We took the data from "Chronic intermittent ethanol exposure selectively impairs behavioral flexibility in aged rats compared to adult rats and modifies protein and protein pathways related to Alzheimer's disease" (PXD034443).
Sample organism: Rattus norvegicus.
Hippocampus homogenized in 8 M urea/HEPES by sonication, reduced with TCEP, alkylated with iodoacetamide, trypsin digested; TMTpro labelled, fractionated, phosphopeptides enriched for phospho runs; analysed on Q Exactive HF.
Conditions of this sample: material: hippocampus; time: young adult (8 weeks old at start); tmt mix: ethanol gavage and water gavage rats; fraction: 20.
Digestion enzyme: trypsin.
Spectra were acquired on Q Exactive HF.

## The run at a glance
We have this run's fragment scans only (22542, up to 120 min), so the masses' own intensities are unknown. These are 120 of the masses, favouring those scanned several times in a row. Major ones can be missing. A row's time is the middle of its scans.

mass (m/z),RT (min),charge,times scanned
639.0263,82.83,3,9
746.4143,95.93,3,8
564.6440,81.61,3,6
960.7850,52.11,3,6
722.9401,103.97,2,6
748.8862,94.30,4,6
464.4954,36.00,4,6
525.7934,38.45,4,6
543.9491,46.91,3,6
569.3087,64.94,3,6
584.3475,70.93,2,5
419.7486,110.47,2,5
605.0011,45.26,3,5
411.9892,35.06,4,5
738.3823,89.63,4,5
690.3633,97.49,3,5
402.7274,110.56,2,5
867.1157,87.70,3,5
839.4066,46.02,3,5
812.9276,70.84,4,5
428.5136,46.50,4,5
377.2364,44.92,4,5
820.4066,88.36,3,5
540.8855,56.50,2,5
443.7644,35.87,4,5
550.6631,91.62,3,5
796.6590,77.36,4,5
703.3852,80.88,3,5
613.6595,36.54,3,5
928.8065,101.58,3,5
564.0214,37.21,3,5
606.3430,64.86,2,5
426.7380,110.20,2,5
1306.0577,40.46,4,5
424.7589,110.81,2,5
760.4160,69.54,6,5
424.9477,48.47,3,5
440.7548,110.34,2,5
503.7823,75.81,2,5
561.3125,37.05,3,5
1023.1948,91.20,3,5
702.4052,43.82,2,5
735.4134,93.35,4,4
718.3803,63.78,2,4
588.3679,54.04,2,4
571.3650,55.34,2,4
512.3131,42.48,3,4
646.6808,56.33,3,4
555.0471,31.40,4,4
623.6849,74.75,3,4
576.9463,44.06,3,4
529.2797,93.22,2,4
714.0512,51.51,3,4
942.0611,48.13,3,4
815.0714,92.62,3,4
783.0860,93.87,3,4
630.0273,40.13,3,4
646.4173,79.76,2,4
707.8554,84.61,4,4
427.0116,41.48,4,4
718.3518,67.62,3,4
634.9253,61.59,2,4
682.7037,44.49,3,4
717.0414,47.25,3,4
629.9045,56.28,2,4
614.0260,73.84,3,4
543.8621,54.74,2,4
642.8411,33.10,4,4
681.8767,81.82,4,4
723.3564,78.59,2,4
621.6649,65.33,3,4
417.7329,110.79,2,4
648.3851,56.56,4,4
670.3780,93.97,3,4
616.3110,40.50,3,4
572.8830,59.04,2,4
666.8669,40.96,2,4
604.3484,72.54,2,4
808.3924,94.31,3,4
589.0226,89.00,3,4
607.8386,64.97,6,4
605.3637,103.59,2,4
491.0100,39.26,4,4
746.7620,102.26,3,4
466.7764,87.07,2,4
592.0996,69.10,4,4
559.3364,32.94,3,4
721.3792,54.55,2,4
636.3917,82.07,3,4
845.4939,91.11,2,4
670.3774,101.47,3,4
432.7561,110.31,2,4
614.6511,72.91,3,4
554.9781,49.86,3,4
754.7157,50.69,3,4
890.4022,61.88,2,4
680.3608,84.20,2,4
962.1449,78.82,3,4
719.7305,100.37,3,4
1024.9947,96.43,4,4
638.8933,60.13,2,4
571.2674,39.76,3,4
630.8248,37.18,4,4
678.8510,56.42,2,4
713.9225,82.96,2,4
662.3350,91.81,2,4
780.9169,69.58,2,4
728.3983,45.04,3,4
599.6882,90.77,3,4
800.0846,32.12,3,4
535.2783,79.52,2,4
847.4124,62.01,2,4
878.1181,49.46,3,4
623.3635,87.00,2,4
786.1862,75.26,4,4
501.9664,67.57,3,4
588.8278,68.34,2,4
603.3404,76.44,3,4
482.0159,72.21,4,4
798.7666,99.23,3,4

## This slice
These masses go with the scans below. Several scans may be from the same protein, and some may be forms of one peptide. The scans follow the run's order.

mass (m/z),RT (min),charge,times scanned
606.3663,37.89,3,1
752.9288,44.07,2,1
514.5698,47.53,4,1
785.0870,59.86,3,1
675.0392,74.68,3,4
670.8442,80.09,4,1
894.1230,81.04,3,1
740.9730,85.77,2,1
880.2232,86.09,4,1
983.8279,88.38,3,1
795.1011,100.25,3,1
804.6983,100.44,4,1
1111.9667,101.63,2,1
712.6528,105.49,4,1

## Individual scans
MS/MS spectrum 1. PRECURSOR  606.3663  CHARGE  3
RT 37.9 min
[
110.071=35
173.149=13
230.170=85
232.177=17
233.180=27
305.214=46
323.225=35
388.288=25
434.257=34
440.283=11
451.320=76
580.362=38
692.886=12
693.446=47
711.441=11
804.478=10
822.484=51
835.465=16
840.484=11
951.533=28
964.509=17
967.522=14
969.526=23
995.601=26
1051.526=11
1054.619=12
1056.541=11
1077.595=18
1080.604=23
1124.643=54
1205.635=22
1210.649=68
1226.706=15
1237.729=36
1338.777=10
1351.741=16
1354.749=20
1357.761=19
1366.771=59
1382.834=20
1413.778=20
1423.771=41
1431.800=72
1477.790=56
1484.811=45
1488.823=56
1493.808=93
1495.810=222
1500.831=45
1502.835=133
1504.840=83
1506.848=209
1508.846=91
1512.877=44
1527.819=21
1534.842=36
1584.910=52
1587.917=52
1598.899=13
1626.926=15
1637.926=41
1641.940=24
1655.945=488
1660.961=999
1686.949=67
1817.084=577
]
Annotated peaks: 451.32 -> y1 +K[TMTpro], 580.36 -> y2 +E, 693.45 -> y3 +L, 822.48 -> y4 +E, 951.53 -> y5 +E, 434.26 -> b1 +[TMTpro]-E, 995.60 -> b3 +K[TMTpro]E, 1124.64 -> b4 +E, 1237.73 -> b5 +L, 1366.77 -> b6 +E, 804.48 -> y4-H2O, 1338.78 -> a6, 1817.08 -> precursor, 305.21 -> tag ion
Plausible peptides: {"[TMTpro]-EK[TMTpro]EELEK[TMTpro]": "65%", "[TMTpro]-EK[TMTpro]EEIEK[TMTpro]": "25%"}
Protein: Eukaryotic translation initiation factor 5B (Eif5b, B2GUV7) (or a close relative)

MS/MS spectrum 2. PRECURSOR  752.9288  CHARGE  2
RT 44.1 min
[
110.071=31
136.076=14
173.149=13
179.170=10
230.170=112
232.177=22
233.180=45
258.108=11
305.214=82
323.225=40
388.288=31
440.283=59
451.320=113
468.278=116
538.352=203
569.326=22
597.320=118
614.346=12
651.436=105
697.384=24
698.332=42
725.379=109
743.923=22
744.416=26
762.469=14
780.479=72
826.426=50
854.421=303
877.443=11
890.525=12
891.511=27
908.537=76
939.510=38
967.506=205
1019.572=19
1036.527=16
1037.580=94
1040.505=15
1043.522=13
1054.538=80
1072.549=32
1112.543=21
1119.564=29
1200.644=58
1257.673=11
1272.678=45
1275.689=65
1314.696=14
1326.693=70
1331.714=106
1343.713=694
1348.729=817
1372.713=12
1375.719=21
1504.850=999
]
Annotated peaks: 451.32 -> y1 +K[TMTpro], 538.35 -> y2 +S, 651.44 -> y3 +I, 780.48 -> y4 +E, 908.54 -> y5 +Q, 1037.58 -> y6 +E, 468.28 -> b1 +[TMTpro]-Y, 597.32 -> b2 +E, 725.38 -> b3 +Q, 854.42 -> b4 +E, 967.51 -> b5 +I, 1054.54 -> b6 +S, 762.47 -> y4-H2O, 890.53 -> y5-H2O, 891.51 -> y5-NH3, 1019.57 -> y6-H2O, 1036.53 -> b6-H2O, 440.28 -> a1, 569.33 -> a2, 697.38 -> a3, 826.43 -> a4, 939.51 -> a5, 743.92 -> precursor-H2O^2+, 744.42 -> precursor-NH3^2+, 1504.85 -> precursor, 136.08 -> imm(Y), 305.21 -> tag ion
Plausible peptides: {"[TMTpro]-YEQEISK[TMTpro]": "99%"}
Protein: RAS protein activator like 2 (Rasal2, A0A8I6ABU3)

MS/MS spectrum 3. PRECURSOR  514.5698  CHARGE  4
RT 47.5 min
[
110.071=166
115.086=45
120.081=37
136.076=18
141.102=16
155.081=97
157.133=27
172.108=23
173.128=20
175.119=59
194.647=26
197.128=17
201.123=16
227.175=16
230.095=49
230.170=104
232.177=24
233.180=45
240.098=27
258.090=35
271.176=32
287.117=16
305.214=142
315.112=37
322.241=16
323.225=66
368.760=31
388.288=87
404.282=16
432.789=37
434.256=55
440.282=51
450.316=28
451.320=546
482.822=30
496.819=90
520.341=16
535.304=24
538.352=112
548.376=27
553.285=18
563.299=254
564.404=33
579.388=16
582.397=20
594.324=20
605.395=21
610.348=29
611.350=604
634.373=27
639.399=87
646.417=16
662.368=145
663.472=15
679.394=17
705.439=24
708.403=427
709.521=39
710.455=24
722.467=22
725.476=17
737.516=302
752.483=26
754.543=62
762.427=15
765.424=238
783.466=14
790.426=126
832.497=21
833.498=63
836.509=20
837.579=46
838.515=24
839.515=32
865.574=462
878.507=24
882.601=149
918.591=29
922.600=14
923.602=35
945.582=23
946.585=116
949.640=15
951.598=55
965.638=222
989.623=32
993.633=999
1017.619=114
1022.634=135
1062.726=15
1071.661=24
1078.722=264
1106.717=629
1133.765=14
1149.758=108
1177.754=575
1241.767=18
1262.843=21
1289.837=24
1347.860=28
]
Annotated peaks: 451.32 -> y1 +K[TMTpro], 611.35 -> y2 +C[Carbamidomethyl], 708.40 -> y3 +P, 765.42 -> y4 +G, 878.51 -> y5 +I, 737.52 -> b1 +[TMTpro]-K[TMTpro], 865.57 -> b2 +Q, 993.63 -> b3 +Q, 1106.72 -> b4 +L, 1177.75 -> b5 +A, 1347.86 -> b7 +IG, 594.32 -> y2-NH3, 709.52 -> a1, 837.58 -> a2, 965.64 -> a3, 1078.72 -> a4, 1149.76 -> a5, 155.08 -> internal GP, 230.10 -> internal PC[Carbamidomethyl]-CO, 258.09 -> internal PC[Carbamidomethyl], 315.11 -> internal GPC[Carbamidomethyl], 305.21 -> tag ion
Plausible peptides: {"[TMTpro]-K[TMTpro]QQLAIGPC[Carbamidomethyl]K[TMTpro]": "99%"}
Protein: ArfGAP with GTPase domain, ankyrin repeat and PH domain 3 (Agap3, A0ABK0LL23)

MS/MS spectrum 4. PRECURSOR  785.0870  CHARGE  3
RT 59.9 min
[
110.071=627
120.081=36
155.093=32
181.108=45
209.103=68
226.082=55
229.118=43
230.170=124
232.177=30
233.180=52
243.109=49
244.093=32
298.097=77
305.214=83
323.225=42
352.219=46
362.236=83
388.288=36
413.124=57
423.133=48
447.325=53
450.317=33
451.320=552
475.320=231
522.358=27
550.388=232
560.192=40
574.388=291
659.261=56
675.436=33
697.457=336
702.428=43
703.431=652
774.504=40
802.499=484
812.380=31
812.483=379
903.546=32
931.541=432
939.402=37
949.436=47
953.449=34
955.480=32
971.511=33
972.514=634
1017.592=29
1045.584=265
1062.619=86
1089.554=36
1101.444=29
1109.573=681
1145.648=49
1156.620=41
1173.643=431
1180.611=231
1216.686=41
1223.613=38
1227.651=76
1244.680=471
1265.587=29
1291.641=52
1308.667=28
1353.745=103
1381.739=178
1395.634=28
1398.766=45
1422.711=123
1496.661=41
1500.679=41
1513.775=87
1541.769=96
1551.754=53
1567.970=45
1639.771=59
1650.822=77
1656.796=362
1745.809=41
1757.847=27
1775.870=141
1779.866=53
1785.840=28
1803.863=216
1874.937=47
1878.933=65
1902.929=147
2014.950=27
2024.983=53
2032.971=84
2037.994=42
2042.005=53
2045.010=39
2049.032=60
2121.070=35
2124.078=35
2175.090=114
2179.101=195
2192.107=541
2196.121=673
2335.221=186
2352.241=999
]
Annotated peaks: 451.32 -> y1 +K[TMTpro], 550.39 -> y2 +V, 697.46 -> y3 +F, 812.48 -> y4 +D, 972.51 -> y5 +C[Carbamidomethyl], 1109.57 -> y6 +H, 1180.61 -> y7 +A, 1308.67 -> y8 +Q, 1422.71 -> y9 +N, 1551.75 -> y10 +E, 1650.82 -> y11 +V, 1779.87 -> y12 +E, 1878.93 -> y13 +V, 362.24 -> b1 +[TMTpro]-G, 475.32 -> b2 +I, 574.39 -> b3 +V, 703.43 -> b4 +E, 802.50 -> b5 +V, 931.54 -> b6 +E, 1045.58 -> b7 +N, 1173.64 -> b8 +Q, 1244.68 -> b9 +A, 1381.74 -> b10 +H, 1541.77 -> b11 +C[Carbamidomethyl], 1656.80 -> b12 +D, 1803.86 -> b13 +F, 1902.93 -> b14 +V, 955.48 -> y5-NH3, 1291.64 -> y8-NH3, 1156.62 -> b8-NH3, 1227.65 -> b9-NH3, 1639.77 -> b12-NH3, 1785.84 -> b13-H2O, 447.33 -> a2, 675.44 -> a4, 774.50 -> a5, 903.55 -> a6, 1017.59 -> a7, 1145.65 -> a8, 1216.69 -> a9, 1353.75 -> a10, 1513.78 -> a11, 1775.87 -> a13, 1874.94 -> a14, 181.11 -> internal AH-CO, 209.10 -> internal AH, 226.08 -> internal EN-H2O, 229.12 -> internal VE, 243.11 -> internal NQ, 244.09 -> internal EN, 298.10 -> internal HC[Carbamidomethyl], 413.12 -> internal HC[Carbamidomethyl]D, 423.13 -> internal C[Carbamidomethyl]DF, 560.19 -> internal HC[Carbamidomethyl]DF, 110.07 -> imm(H), 120.08 -> imm(F), 305.21 -> tag ion
Plausible peptides: {"[TMTpro]-GIVEVENQAHC[Carbamidomethyl]DFVK[TMTpro]": "99%"}
Protein: Septin-5 (Septin5, Q9JJM9)

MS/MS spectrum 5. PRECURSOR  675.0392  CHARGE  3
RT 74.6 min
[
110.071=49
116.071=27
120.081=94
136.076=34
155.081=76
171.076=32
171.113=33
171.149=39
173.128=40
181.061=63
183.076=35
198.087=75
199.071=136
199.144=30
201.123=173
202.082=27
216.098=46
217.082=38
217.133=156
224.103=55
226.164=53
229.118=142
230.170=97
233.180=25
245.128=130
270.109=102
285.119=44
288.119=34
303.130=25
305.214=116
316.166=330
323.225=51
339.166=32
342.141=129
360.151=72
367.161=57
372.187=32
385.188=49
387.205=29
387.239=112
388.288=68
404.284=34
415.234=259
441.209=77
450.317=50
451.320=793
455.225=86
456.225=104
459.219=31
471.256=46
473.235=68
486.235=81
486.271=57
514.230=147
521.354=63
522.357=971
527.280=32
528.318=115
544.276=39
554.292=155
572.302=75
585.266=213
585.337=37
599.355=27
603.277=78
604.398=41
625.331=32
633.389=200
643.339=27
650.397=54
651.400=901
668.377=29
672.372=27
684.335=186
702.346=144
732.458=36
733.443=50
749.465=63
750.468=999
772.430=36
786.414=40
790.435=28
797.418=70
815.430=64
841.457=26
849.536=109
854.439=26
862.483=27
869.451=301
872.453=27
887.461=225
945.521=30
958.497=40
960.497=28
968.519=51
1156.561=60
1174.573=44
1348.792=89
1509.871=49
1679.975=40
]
Annotated peaks: 451.32 -> y1 +K[TMTpro], 226.16 -> y1^2+, 522.36 -> y2 +A, 651.40 -> y3 +E, 750.47 -> y4 +V, 849.54 -> y5 +V, 217.08 -> b2 +ES, 288.12 -> b3 +A, 603.28 -> b6 +PFA, 702.35 -> b7 +V, 815.43 -> b8 +I, 872.45 -> b9 +G, 1174.57 -> b12 +SNT, 633.39 -> y3-H2O, 732.46 -> y4-H2O, 733.44 -> y4-NH3, 199.07 -> b2-H2O, 270.11 -> b3-H2O, 367.16 -> b4-H2O, 514.23 -> b5-H2O, 585.27 -> b6-H2O, 684.34 -> b7-H2O, 797.42 -> b8-H2O, 854.44 -> b9-H2O, 1156.56 -> b12-H2O, 171.11 -> internal AV, 171.15 -> internal VV-CO, 173.13 -> internal TV-CO, 198.09 -> internal NT-H2O, 199.14 -> internal VV, 201.12 -> internal TV, 202.08 -> internal SN, 216.10 -> internal NT, 217.13 -> internal PF-CO, 229.12 -> internal VE, 245.13 -> internal PF, 285.12 -> internal SNT-H2O, 303.13 -> internal SNT, 316.17 -> internal APF, 360.15 -> internal GSNT, 372.19 -> internal IGSN, 387.21 -> internal APFA, 415.23 -> internal PFAV, 528.32 -> internal PFAVI, 585.34 -> internal PFAVIG, 120.08 -> imm(F), 305.21 -> tag ion
Plausible peptides: {"ESAPFAVIGSNTVVEAK[TMTpro]": "99%"}
Protein: Septin-5 (Septin5, Q9JJM9)

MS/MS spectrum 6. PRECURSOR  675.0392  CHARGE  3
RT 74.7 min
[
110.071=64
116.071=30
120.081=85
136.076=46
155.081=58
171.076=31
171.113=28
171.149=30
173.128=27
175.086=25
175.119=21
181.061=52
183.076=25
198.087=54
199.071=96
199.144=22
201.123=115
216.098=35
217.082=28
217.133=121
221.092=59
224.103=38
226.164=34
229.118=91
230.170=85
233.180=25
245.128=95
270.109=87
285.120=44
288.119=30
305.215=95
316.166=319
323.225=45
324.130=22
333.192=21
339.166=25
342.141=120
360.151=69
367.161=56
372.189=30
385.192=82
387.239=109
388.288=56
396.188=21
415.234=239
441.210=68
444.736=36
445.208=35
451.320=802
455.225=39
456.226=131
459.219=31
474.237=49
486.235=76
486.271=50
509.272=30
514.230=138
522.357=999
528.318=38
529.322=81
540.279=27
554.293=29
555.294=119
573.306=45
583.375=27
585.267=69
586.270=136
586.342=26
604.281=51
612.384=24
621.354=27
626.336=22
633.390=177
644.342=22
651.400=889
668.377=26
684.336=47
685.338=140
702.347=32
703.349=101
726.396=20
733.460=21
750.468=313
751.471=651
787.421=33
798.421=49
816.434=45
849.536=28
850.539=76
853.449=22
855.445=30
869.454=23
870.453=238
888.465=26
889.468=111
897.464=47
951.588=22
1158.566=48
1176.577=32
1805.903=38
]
The same precursor as scan 5 and at about the same time. The peaks in common include scan 5's b3, b7, y1, y1^2+, y2, y3, y4 and y5.
Annotated peaks: 451.32 -> y1 +K[TMTpro], 226.16 -> y1^2+, 522.36 -> y2 +A, 651.40 -> y3 +E, 750.47 -> y4 +V, 849.54 -> y5 +V, 217.08 -> b2 +ES, 288.12 -> b3 +A, 702.35 -> b7, 633.39 -> y3-H2O, 199.07 -> b2-H2O, 270.11 -> b3-H2O, 367.16 -> b4-H2O, 514.23 -> b5-H2O, 585.27 -> b6-H2O, 684.34 -> b7-H2O, 171.11 -> internal AV, 171.15 -> internal VV-CO, 173.13 -> internal TV-CO, 198.09 -> internal NT-H2O, 199.14 -> internal VV, 201.12 -> internal TV, 216.10 -> internal NT, 217.13 -> internal PF-CO, 229.12 -> internal VE, 245.13 -> internal PF, 316.17 -> internal APF, 360.15 -> internal GSNT, 372.19 -> internal IGSN, 415.23 -> internal PFAV, 528.32 -> internal PFAVI, 120.08 -> imm(F), 305.22 -> tag ion
Plausible peptides: {"ESAPFAVIGSNTVVEAK[TMTpro]": "99%"}
Protein: Septin-5 (Septin5, Q9JJM9)

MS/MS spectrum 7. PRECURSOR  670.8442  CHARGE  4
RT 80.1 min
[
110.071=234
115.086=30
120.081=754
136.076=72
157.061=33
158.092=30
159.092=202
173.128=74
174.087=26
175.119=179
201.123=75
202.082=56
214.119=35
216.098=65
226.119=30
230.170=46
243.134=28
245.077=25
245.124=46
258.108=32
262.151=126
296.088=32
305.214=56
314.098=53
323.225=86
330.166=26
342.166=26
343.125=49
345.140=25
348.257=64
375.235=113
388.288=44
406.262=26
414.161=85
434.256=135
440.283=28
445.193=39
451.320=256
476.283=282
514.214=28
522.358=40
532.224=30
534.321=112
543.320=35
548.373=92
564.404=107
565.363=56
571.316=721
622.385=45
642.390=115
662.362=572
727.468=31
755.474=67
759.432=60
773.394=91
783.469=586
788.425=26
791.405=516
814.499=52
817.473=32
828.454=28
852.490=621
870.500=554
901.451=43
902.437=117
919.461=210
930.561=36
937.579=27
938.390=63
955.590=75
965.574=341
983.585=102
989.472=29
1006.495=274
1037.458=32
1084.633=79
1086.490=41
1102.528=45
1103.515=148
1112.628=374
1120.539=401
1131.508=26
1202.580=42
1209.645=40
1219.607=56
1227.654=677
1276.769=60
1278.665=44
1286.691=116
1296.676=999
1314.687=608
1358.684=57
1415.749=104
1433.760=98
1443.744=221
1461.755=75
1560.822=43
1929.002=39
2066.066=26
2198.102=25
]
Annotated peaks: 175.12 -> y1 +R, 262.15 -> y2 +S, 375.24 -> y3 +L, 476.28 -> y4 +T, 662.36 -> y5 +W, 791.41 -> y6 +E, 919.46 -> y7 +Q, 1006.50 -> y8 +S, 1120.54 -> y9 +N, 1219.61 -> y10 +V, 434.26 -> b1 +[TMTpro]-E, 571.32 -> b2 +H, 783.47 -> b4 +VI, 870.50 -> b5 +S, 983.59 -> b6 +I, 1112.63 -> b7 +E, 1227.65 -> b8 +D, 1314.69 -> b9 +S, 1461.76 -> b10 +F, 1560.82 -> b11 +V, 158.09 -> y1-NH3, 245.12 -> y2-NH3, 773.39 -> y6-H2O, 901.45 -> y7-H2O, 902.44 -> y7-NH3, 989.47 -> y8-NH3, 1102.53 -> y9-H2O, 1103.52 -> y9-NH3, 1202.58 -> y10-NH3, 852.49 -> b5-H2O, 965.57 -> b6-H2O, 1209.65 -> b8-H2O, 1296.68 -> b9-H2O, 1443.74 -> b10-H2O, 406.26 -> a1, 543.32 -> a2, 642.39 -> a3, 755.47 -> a4, 955.59 -> a6, 1084.63 -> a7, 1286.69 -> a9, 1433.76 -> a10, 173.13 -> internal IS-CO, 174.09 -> internal NS-CO, 201.12 -> internal IS, 202.08 -> internal NS, 214.12 -> internal VN, 216.10 -> internal SQ, 243.13 -> internal IE, 245.08 -> internal ED, 258.11 -> internal QE, 330.17 -> internal SIE, 345.14 -> internal SQE, 445.19 -> internal SIED, 110.07 -> imm(H), 120.08 -> imm(F), 159.09 -> imm(W), 305.21 -> tag ion
Plausible peptides: {"[TMTpro]-EHVISIEDSFVNSQEWTLSR": "99%"}
Protein: ArfGAP with GTPase domain, ankyrin repeat and PH domain 3 (Agap3, A0ABK0LL23)

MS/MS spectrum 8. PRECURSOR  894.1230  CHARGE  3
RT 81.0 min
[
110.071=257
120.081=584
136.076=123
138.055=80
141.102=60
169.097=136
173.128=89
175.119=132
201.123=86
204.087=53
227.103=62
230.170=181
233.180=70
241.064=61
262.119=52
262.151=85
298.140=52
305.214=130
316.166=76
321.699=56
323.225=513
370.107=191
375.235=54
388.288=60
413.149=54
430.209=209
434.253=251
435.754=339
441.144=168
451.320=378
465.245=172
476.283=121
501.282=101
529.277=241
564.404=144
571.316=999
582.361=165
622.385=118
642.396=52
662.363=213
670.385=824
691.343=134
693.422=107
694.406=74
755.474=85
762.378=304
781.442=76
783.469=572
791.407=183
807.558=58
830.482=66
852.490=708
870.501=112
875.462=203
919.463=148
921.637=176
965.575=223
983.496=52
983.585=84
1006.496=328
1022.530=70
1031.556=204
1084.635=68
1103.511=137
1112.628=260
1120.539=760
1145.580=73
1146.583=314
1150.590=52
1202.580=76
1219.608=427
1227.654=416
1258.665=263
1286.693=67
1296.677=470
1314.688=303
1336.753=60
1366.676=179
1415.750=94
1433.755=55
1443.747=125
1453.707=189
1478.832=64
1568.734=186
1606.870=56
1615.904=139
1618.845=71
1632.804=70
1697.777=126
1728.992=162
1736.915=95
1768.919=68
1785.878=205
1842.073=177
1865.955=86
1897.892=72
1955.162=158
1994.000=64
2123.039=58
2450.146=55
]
Same neutral mass as scan 7, in a different charge state. The peaks in common include that scan's y3, y4, y5, y6, y7, y8, y9 and y10.
Annotated peaks: 175.12 -> y1 +R, 262.15 -> y2 +S, 375.24 -> y3 +L, 476.28 -> y4 +T, 662.36 -> y5 +W, 791.41 -> y6 +E, 919.46 -> y7 +Q, 1006.50 -> y8 +S, 1120.54 -> y9 +N, 1219.61 -> y10 +V, 1366.68 -> y11 +F, 1453.71 -> y12 +S, 1568.73 -> y13 +D, 1697.78 -> y14 +E, 1897.89 -> y16 +SI, 434.25 -> b1 +[TMTpro]-E, 571.32 -> b2 +H, 670.39 -> b3 +V, 783.47 -> b4 +I, 870.50 -> b5 +S, 435.75 -> b5^2+, 983.59 -> b6 +I, 1112.63 -> b7 +E, 1227.65 -> b8 +D, 1314.69 -> b9 +S, 1103.51 -> y9-NH3, 1202.58 -> y10-NH3, 852.49 -> b5-H2O, 965.58 -> b6-H2O, 1296.68 -> b9-H2O, 1443.75 -> b10-H2O, 642.40 -> a3, 755.47 -> a4, 1084.64 -> a7, 1286.69 -> a9, 173.13 -> internal IS-CO, 201.12 -> internal IS, 110.07 -> imm(H), 120.08 -> imm(F), 305.21 -> tag ion
Plausible peptides: {"[TMTpro]-EHVISIEDSFVNSQEWTLSR": "99%"}
Protein: ArfGAP with GTPase domain, ankyrin repeat and PH domain 3 (Agap3, A0ABK0LL23)

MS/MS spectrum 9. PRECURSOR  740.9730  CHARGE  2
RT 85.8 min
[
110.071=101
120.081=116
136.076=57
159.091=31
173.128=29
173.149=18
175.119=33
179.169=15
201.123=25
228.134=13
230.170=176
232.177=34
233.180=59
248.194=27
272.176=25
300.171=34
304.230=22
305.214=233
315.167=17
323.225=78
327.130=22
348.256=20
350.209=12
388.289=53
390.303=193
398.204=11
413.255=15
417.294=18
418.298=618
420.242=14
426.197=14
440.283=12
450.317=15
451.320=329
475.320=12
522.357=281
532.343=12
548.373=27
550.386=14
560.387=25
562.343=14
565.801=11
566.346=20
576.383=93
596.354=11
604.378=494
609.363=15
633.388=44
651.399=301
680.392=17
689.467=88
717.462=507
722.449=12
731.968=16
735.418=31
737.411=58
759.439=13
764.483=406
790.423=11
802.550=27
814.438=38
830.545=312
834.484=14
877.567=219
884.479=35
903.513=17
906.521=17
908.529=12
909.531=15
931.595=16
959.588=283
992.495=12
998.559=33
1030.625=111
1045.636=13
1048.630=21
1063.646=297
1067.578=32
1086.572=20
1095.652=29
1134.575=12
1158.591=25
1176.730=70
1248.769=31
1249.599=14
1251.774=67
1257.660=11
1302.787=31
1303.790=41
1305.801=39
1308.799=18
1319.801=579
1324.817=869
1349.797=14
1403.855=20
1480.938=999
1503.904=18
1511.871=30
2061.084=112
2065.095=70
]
Annotated peaks: 451.32 -> y1 +K[TMTpro], 522.36 -> y2 +A, 651.40 -> y3 +E, 764.48 -> y4 +I, 877.57 -> y5 +I, 1063.65 -> y6 +W, 418.30 -> b1 +[TMTpro]-L, 604.38 -> b2 +W, 717.46 -> b3 +I, 830.55 -> b4 +I, 959.59 -> b5 +E, 1030.63 -> b6 +A, 633.39 -> y3-H2O, 1045.64 -> y6-H2O, 390.30 -> a1, 576.38 -> a2, 689.47 -> a3, 802.55 -> a4, 931.60 -> a5, 731.97 -> precursor-H2O^2+, 1480.94 -> precursor, 272.18 -> internal WI-CO, 300.17 -> internal WI, 413.26 -> internal WII, 159.09 -> imm(W), 305.21 -> tag ion
Plausible peptides: {"[TMTpro]-LWIIEAK[TMTpro]": "99%"}
Protein: RAS protein activator like 2 (Rasal2, A0A8I6ABU3)

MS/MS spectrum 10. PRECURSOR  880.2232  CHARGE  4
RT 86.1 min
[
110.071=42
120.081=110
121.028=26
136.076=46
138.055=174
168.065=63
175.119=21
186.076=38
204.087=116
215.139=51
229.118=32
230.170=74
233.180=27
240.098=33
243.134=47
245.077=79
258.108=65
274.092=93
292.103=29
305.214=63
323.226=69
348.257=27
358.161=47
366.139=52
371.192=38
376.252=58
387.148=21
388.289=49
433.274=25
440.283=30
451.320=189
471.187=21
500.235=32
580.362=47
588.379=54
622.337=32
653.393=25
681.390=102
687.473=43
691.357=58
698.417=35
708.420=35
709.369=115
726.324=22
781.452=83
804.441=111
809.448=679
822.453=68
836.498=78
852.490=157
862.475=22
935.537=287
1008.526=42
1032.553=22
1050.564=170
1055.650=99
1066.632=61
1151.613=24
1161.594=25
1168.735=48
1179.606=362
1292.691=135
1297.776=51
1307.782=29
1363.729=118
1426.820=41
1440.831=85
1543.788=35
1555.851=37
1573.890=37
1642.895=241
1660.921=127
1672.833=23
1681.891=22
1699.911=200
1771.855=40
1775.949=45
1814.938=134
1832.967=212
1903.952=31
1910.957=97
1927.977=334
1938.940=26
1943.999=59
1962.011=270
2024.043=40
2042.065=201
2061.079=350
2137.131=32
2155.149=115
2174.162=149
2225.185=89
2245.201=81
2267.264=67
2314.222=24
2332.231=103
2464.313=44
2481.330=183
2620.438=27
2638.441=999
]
Annotated peaks: 451.32 -> y1 +K[TMTpro], 580.36 -> y2 +E, 708.42 -> y3 +Q, 1008.53 -> y6 +GNE, 1440.83 -> y7 +K[TMTpro], 1555.85 -> y8 +D, 1642.90 -> y9 +S, 1699.91 -> y10 +G, 1814.94 -> y11 +N[Deamidated], 2042.07 -> y13 +IN, 2155.15 -> y14 +L, 622.34 -> b3 +[TMTpro]-EST, 709.37 -> b4 +S, 822.45 -> b5 +L, 935.54 -> b6 +L, 1050.56 -> b7 +D, 1179.61 -> b8 +E, 1292.69 -> b9 +L, 1363.73 -> b10 +A, 1681.89 -> y10-H2O, 1910.96 -> y12-H2O, 2024.04 -> y13-H2O, 2137.13 -> y14-H2O, 691.36 -> b4-H2O, 804.44 -> b5-H2O, 1032.55 -> b7-H2O, 1161.59 -> b8-H2O, 1151.61 -> a8, 358.16 -> internal LDE, 387.15 -> internal EQE, 305.21 -> tag ion
Plausible peptides: {"[TMTpro]-ESTSLLDELALINN[Deamidated]GSDK[TMTpro]GNEQEK[TMTpro]": "85%"}
Protein: SEC14 domain and spectrin repeat-containing protein 1 (Sestd1, B5DFL9)

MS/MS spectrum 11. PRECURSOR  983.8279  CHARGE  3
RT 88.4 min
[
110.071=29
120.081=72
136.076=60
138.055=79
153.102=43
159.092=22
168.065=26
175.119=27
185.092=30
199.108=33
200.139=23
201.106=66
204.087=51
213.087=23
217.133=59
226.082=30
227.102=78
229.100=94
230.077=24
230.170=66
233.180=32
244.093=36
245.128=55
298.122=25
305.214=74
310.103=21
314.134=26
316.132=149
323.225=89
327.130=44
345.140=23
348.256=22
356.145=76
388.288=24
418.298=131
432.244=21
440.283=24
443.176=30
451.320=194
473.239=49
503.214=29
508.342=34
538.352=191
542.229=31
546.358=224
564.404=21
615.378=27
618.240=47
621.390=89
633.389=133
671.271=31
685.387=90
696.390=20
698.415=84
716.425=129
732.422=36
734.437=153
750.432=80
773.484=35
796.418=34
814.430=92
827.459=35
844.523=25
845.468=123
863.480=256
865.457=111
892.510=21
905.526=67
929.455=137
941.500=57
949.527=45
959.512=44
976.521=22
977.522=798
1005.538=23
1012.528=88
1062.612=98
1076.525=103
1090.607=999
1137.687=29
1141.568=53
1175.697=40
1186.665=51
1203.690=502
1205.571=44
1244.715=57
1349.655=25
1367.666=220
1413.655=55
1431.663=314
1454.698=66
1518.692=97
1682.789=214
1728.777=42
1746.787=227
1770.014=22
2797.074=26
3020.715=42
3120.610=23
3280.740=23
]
Annotated peaks: 451.32 -> y1 +K[TMTpro], 538.35 -> y2 +S, 685.39 -> y3 +M[Oxidation], 814.43 -> y4 +E, 929.46 -> y5 +D, 1076.53 -> y6 +F, 1205.57 -> y7 +E, 1431.66 -> y9 +PE, 1518.69 -> y10 +S, 1746.79 -> y12 +PM, 418.30 -> b1 +[TMTpro]-L, 546.36 -> b2 +Q, 633.39 -> b3 +S, 734.44 -> b4 +T, 863.48 -> b5 +E, 977.52 -> b6 +N, 1090.61 -> b7 +L, 1203.69 -> b8 +L, 621.39 -> y3-CH4SO, 750.43 -> y4-CH4SO, 796.42 -> y4-H2O, 865.46 -> y5-CH4SO, 1012.53 -> y6-CH4SO, 1141.57 -> y7-CH4SO, 1367.67 -> y9-CH4SO, 1413.66 -> y9-H2O, 1454.70 -> y10-CH4SO, 1682.79 -> y12-CH4SO, 1728.78 -> y12-H2O, 615.38 -> b3-H2O, 716.43 -> b4-H2O, 845.47 -> b5-H2O, 959.51 -> b6-H2O, 1186.67 -> b8-NH3, 949.53 -> a6, 1062.61 -> a7, 1175.70 -> a8, 185.09 -> internal SP, 199.11 -> internal PE-CO, 201.11 -> internal PM-CO, 226.08 -> internal EN-H2O, 227.10 -> internal PE, 229.10 -> internal PM, 244.09 -> internal EN, 298.12 -> internal PMS-H2O, 314.13 -> internal SPE, 316.13 -> internal PMS, 327.13 -> internal TEN-H2O, 345.14 -> internal TEN, 356.15 -> internal PEE, 443.18 -> internal SPEE, 503.21 -> internal PEEF, 542.23 -> internal PMSPE, 618.24 -> internal PEEFD, 671.27 -> internal PMSPEE, 120.08 -> imm(F), 305.21 -> tag ion
Plausible peptides: {"[TMTpro]-LQSTENLLPMSPEEFDEM[Oxidation]SK[TMTpro]": "99%"}
Protein: Signal transducer and activator of transcription 1 (Stat1, A0A0G2JX93)

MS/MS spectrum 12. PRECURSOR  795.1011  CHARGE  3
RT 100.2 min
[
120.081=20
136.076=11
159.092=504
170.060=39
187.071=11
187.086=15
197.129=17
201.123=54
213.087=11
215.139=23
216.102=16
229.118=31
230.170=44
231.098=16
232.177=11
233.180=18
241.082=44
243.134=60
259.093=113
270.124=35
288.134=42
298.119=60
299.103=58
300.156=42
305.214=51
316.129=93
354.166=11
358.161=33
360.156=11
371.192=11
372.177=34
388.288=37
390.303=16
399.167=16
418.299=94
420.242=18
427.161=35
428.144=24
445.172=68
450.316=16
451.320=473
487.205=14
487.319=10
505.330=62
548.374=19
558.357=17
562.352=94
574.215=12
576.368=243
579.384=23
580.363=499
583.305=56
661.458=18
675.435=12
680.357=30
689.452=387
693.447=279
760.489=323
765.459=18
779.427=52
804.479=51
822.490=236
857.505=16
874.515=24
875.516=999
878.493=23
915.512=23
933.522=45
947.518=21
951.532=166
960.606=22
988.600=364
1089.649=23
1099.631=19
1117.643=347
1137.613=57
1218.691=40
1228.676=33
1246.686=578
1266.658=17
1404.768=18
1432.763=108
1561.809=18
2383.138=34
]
Annotated peaks: 451.32 -> y1 +K[TMTpro], 580.36 -> y2 +E, 693.45 -> y3 +L, 822.49 -> y4 +E, 951.53 -> y5 +E, 1137.61 -> y6 +W, 1266.66 -> y7 +E, 418.30 -> b1 +[TMTpro]-L, 505.33 -> b2 +S, 576.37 -> b3 +A, 689.45 -> b4 +L, 760.49 -> b5 +A, 875.52 -> b6 +D, 988.60 -> b7 +L, 1117.64 -> b8 +E, 1246.69 -> b9 +E, 1432.76 -> b10 +W, 1561.81 -> b11 +E, 562.35 -> y2-H2O, 675.44 -> y3-H2O, 804.48 -> y4-H2O, 933.52 -> y5-H2O, 487.32 -> b2-H2O, 558.36 -> b3-H2O, 857.51 -> b6-H2O, 1099.63 -> b8-H2O, 1228.68 -> b9-H2O, 390.30 -> a1, 548.37 -> a3, 661.46 -> a4, 960.61 -> a7, 1089.65 -> a8, 1218.69 -> a9, 1404.77 -> a10, 187.07 -> internal AD, 201.12 -> internal DL-CO, 215.14 -> internal LE-CO, 229.12 -> internal DL, 231.10 -> internal EE-CO, 241.08 -> internal EE-H2O, 243.13 -> internal LE, 259.09 -> internal EE, 288.13 -> internal EW-CO, 298.12 -> internal EW-H2O, 300.16 -> internal LAD, 316.13 -> internal EW, 354.17 -> internal LEE-H2O, 358.16 -> internal DLE, 371.19 -> internal ALAD, 372.18 -> internal LEE, 427.16 -> internal EEW-H2O, 445.17 -> internal EEW, 487.21 -> internal DLEE, 574.22 -> internal EEWE, 159.09 -> imm(W), 305.21 -> tag ion
Plausible peptides: {"[TMTpro]-LSALADLEEWEELEK[TMTpro]": "99%"}
Protein: Vacuolar protein sorting-associated protein 16 homolog (Vps16, A6HQ90)

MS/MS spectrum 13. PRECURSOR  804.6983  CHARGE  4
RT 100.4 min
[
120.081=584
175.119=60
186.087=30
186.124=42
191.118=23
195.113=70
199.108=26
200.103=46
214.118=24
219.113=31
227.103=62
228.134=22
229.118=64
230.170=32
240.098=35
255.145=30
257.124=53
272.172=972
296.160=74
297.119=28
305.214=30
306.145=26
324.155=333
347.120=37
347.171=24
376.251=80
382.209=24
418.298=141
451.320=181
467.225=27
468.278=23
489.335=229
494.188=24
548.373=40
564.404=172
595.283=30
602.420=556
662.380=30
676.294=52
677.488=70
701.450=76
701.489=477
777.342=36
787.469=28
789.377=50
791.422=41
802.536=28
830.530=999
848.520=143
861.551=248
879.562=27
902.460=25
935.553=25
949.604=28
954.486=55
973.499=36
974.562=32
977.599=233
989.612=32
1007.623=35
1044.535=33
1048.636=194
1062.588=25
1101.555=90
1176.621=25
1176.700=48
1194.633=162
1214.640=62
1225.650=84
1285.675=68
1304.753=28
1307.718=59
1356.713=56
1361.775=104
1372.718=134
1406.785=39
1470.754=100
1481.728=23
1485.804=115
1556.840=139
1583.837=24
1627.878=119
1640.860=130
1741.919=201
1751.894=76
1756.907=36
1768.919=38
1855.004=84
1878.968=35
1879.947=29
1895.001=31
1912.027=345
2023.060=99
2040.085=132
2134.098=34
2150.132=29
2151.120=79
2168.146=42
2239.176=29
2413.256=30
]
Annotated peaks: 175.12 -> y1 +R, 272.17 -> y2 +P, 1062.59 -> y6, 1225.65 -> y7 +Y, 1372.72 -> y8 +F, 1485.80 -> y9 +L, 1556.84 -> y10 +A, 1627.88 -> y11 +A, 1741.92 -> y12 +N, 1855.00 -> y13 +L, 1912.03 -> y14 +G, 2040.09 -> y15 +Q, 2168.15 -> y16 +Q, 2239.18 -> y17 +A, 376.25 -> b1 +[TMTpro]-A, 489.34 -> b2 +I, 602.42 -> b3 +I, 701.49 -> b4 +V, 830.53 -> b5 +E, 977.60 -> b6 +F, 1048.64 -> b7 +A, 1176.70 -> b8 +Q, 1304.75 -> b9 +Q, 1361.78 -> b10 +G, 255.15 -> y2-NH3, 1895.00 -> y14-NH3, 2023.06 -> y15-NH3, 2150.13 -> y16-H2O, 2151.12 -> y16-NH3, 1406.79 -> b20-NH3^2+, 802.54 -> a5, 949.60 -> a6, 186.09 -> internal QG, 191.12 -> internal FA-CO, 200.10 -> internal AQ, 219.11 -> internal FA, 228.13 -> internal LN, 229.12 -> internal VE, 257.12 -> internal QQ, 347.17 -> internal FAQ, 662.38 -> internal NK[TMTpro]D, 791.42 -> internal ENK[TMTpro]D, 120.08 -> imm(F), 305.21 -> tag ion
Plausible peptides: {"[TMTpro]-AIIVEFAQQGLNAALFYENK[TMTpro]DPR": "99%"}
Protein: Eukaryotic translation initiation factor 5B (Eif5b, B2GUV7)

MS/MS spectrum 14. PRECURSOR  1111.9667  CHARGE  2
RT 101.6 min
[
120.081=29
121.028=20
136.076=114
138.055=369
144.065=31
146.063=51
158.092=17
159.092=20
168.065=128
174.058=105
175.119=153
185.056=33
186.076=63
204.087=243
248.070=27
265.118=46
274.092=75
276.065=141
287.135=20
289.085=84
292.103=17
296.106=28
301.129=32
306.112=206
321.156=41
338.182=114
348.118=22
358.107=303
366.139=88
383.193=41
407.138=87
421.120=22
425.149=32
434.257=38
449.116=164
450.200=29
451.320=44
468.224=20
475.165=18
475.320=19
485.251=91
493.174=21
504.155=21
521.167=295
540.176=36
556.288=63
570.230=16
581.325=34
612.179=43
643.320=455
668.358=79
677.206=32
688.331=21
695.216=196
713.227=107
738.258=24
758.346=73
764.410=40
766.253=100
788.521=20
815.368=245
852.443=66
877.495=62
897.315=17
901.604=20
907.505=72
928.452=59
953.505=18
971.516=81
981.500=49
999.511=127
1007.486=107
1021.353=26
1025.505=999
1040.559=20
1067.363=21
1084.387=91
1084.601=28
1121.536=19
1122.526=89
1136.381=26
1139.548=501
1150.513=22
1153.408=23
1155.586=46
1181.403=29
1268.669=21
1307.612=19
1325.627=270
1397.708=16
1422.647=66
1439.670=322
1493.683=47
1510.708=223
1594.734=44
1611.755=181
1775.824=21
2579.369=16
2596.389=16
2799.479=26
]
Annotated peaks: 175.12 -> y1 +R, 338.18 -> y2 +Y, 485.25 -> y3 +F, 556.29 -> y4 +A, 643.32 -> y5 +S, 758.35 -> y6 +D, 815.37 -> y7 +G, 928.45 -> y8 +L, 1025.51 -> y9 +P, 1139.55 -> y10 +N, 1325.63 -> y11 +W, 1439.67 -> y12 +N, 1510.71 -> y13 +A, 1611.76 -> y14 +T, 174.06 -> b1 +[Acetyl]-M, 289.09 -> b2 +D, 449.12 -> b3 +C[Carbamidomethyl], 612.18 -> b4 +Y, 713.23 -> b5 +T, 1084.39 -> b8 +ANW, 158.09 -> y1-NH3, 321.16 -> y2-NH3, 468.22 -> y3-NH3, 1007.49 -> y9-H2O, 1121.54 -> y10-H2O, 1122.53 -> y10-NH3, 1307.61 -> y11-H2O, 1422.65 -> y12-NH3, 1493.68 -> y13-NH3, 1594.73 -> y14-NH3, 695.22 -> b5-H2O, 766.25 -> b6-H2O, 1067.36 -> b8-NH3, 1181.40 -> b9-NH3, 146.06 -> a1, 421.12 -> a3, 248.07 -> internal DC[Carbamidomethyl]-CO, 265.12 -> internal YT, 276.07 -> internal DC[Carbamidomethyl], 287.14 -> internal TAN, 301.13 -> internal NW, 383.19 -> internal PLGD, 407.14 -> internal C[Carbamidomethyl]YT-H2O, 425.15 -> internal C[Carbamidomethyl]YT, 450.20 -> internal YTAN, 540.18 -> internal DC[Carbamidomethyl]YT, 120.08 -> imm(F), 136.08 -> imm(Y), 159.09 -> imm(W)
Plausible peptides: {"[Acetyl]-MDC[Carbamidomethyl]YTANWNPLGDSAFYR": "99%"}
Protein: Vacuolar protein sorting-associated protein 16 homolog (Vps16, A6HQ90)

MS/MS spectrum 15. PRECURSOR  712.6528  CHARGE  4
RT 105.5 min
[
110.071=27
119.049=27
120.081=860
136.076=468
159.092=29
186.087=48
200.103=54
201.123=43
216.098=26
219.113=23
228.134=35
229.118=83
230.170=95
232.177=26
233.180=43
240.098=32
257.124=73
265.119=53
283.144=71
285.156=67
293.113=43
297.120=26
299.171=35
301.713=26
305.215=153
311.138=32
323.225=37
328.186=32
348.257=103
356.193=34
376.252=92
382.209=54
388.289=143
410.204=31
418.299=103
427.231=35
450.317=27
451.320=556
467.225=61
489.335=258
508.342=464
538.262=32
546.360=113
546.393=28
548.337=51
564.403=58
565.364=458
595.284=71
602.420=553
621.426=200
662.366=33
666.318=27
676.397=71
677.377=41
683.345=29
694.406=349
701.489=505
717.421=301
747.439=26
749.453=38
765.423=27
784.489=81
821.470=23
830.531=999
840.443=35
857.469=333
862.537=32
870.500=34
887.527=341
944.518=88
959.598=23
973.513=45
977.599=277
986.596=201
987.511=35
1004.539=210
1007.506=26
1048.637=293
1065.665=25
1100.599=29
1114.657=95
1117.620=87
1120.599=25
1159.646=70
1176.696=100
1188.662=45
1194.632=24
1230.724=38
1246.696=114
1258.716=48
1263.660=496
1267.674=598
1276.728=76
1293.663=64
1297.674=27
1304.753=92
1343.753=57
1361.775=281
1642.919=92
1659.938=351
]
Compared with scan 13, this peptide measures about 368.18 Da lighter. The peaks in common include that scan's b3, b4, b5, b6, b7, b8, b9 and b10. Moved by the same mass: scan 13's y6 to 694.41 (y3 here), y7 to 857.47 (y4 here), y8 to 1004.54 (y5 here), y9 to 1117.62 (y6 here), y10 to 1188.66 (y7 here).
Annotated peaks: 451.32 -> y1 +K[TMTpro], 565.36 -> y2 +N, 694.41 -> y3 +E, 857.47 -> y4 +Y, 1004.54 -> y5 +F, 1117.62 -> y6 +L, 1188.66 -> y7 +A, 376.25 -> b1 +[TMTpro]-A, 489.34 -> b2 +I, 602.42 -> b3 +I, 701.49 -> b4 +V, 830.53 -> b5 +E, 977.60 -> b6 +F, 1048.64 -> b7 +A, 1176.70 -> b8 +Q, 1304.75 -> b9 +Q, 1361.78 -> b10 +G, 1659.94 -> b13 +LNA, 548.34 -> y2-NH3, 676.40 -> y3-H2O, 677.38 -> y3-NH3, 840.44 -> y4-NH3, 987.51 -> y5-NH3, 1100.60 -> y6-NH3, 1642.92 -> b13-NH3, 348.26 -> a1, 186.09 -> internal QG, 200.10 -> internal AQ, 201.12 -> internal VE-CO, 219.11 -> internal FA, 228.13 -> internal LN, 229.12 -> internal VE, 257.12 -> internal QQ, 265.12 -> internal YE-CO, 283.14 -> internal FY-CO, 285.16 -> internal GLN, 293.11 -> internal YE, 299.17 -> internal QGL, 311.14 -> internal FY, 356.19 -> internal GLNA, 427.23 -> internal QQGL, 120.08 -> imm(F), 136.08 -> imm(Y), 305.22 -> tag ion
Plausible peptides: {"[TMTpro]-AIIVEFAQQGLNAALFYENK[TMTpro]": "99%"}
Protein: Eukaryotic translation initiation factor 5B (Eif5b, B2GUV7)

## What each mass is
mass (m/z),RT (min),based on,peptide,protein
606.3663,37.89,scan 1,[TMTpro]-EK[TMTpro]EELEK[TMTpro] (I or L uncertain),Eif5b (or a close relative)
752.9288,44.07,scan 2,[TMTpro]-YEQEISK[TMTpro],Rasal2
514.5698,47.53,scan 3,[TMTpro]-K[TMTpro]QQLAIGPC[Carbamidomethyl]K[TMTpro],Agap3
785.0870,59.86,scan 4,[TMTpro]-GIVEVENQAHC[Carbamidomethyl]DFVK[TMTpro],Septin5
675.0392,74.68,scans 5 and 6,ESAPFAVIGSNTVVEAK[TMTpro],Septin5
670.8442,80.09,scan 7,[TMTpro]-EHVISIEDSFVNSQEWTLSR,Agap3
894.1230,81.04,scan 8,[TMTpro]-EHVISIEDSFVNSQEWTLSR,Agap3
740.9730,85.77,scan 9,[TMTpro]-LWIIEAK[TMTpro],Rasal2
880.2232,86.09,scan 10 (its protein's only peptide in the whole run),[TMTpro]-ESTSLLDELALINN[Deamidated]GSDK[TMTpro]GNEQEK[TMTpro],Sestd1 (rests on one peptide)
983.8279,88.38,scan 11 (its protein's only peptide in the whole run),[TMTpro]-LQSTENLLPMSPEEFDEM[Oxidation]SK[TMTpro],Stat1 (rests on one peptide)
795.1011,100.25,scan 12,[TMTpro]-LSALADLEEWEELEK[TMTpro],Vps16
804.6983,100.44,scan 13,[TMTpro]-AIIVEFAQQGLNAALFYENK[TMTpro]DPR,Eif5b
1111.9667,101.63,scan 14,[Acetyl]-MDC[Carbamidomethyl]YTANWNPLGDSAFYR,Vps16
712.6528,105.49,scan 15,[TMTpro]-AIIVEFAQQGLNAALFYENK[TMTpro],Eif5b

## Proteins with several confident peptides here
- Scans 1, 13 and 15: 3 peptides of Eukaryotic translation initiation factor 5B (Eif5b, B2GUV7). These scans cover residues 256-262 and 789-811 of its 1216 residues. 1 of the peptides could also come from a close relative.
- Scans 2 and 9: 2 peptides of RAS protein activator like 2 (Rasal2, A0A8I6ABU3). These scans cover residues 320-326 and 1129-1135 of its 1332 residues.
- Scans 3, 7 and 8: 2 peptides of ArfGAP with GTPase domain, ankyrin repeat and PH domain 3 (Agap3, A0ABK0LL23). These scans cover residues 103-122 and 290-299 of its 396 residues.
- Scans 4, 5 and 6: 2 peptides of Septin-5 (Septin5, Q9JJM9). These scans cover residues 240-256 and 268-282 of its 369 residues.
- Scans 12 and 14: 2 peptides of Vacuolar protein sorting-associated protein 16 homolog (Vps16, A6HQ90). These scans cover residues 1-18 and 731-745 of its 839 residues.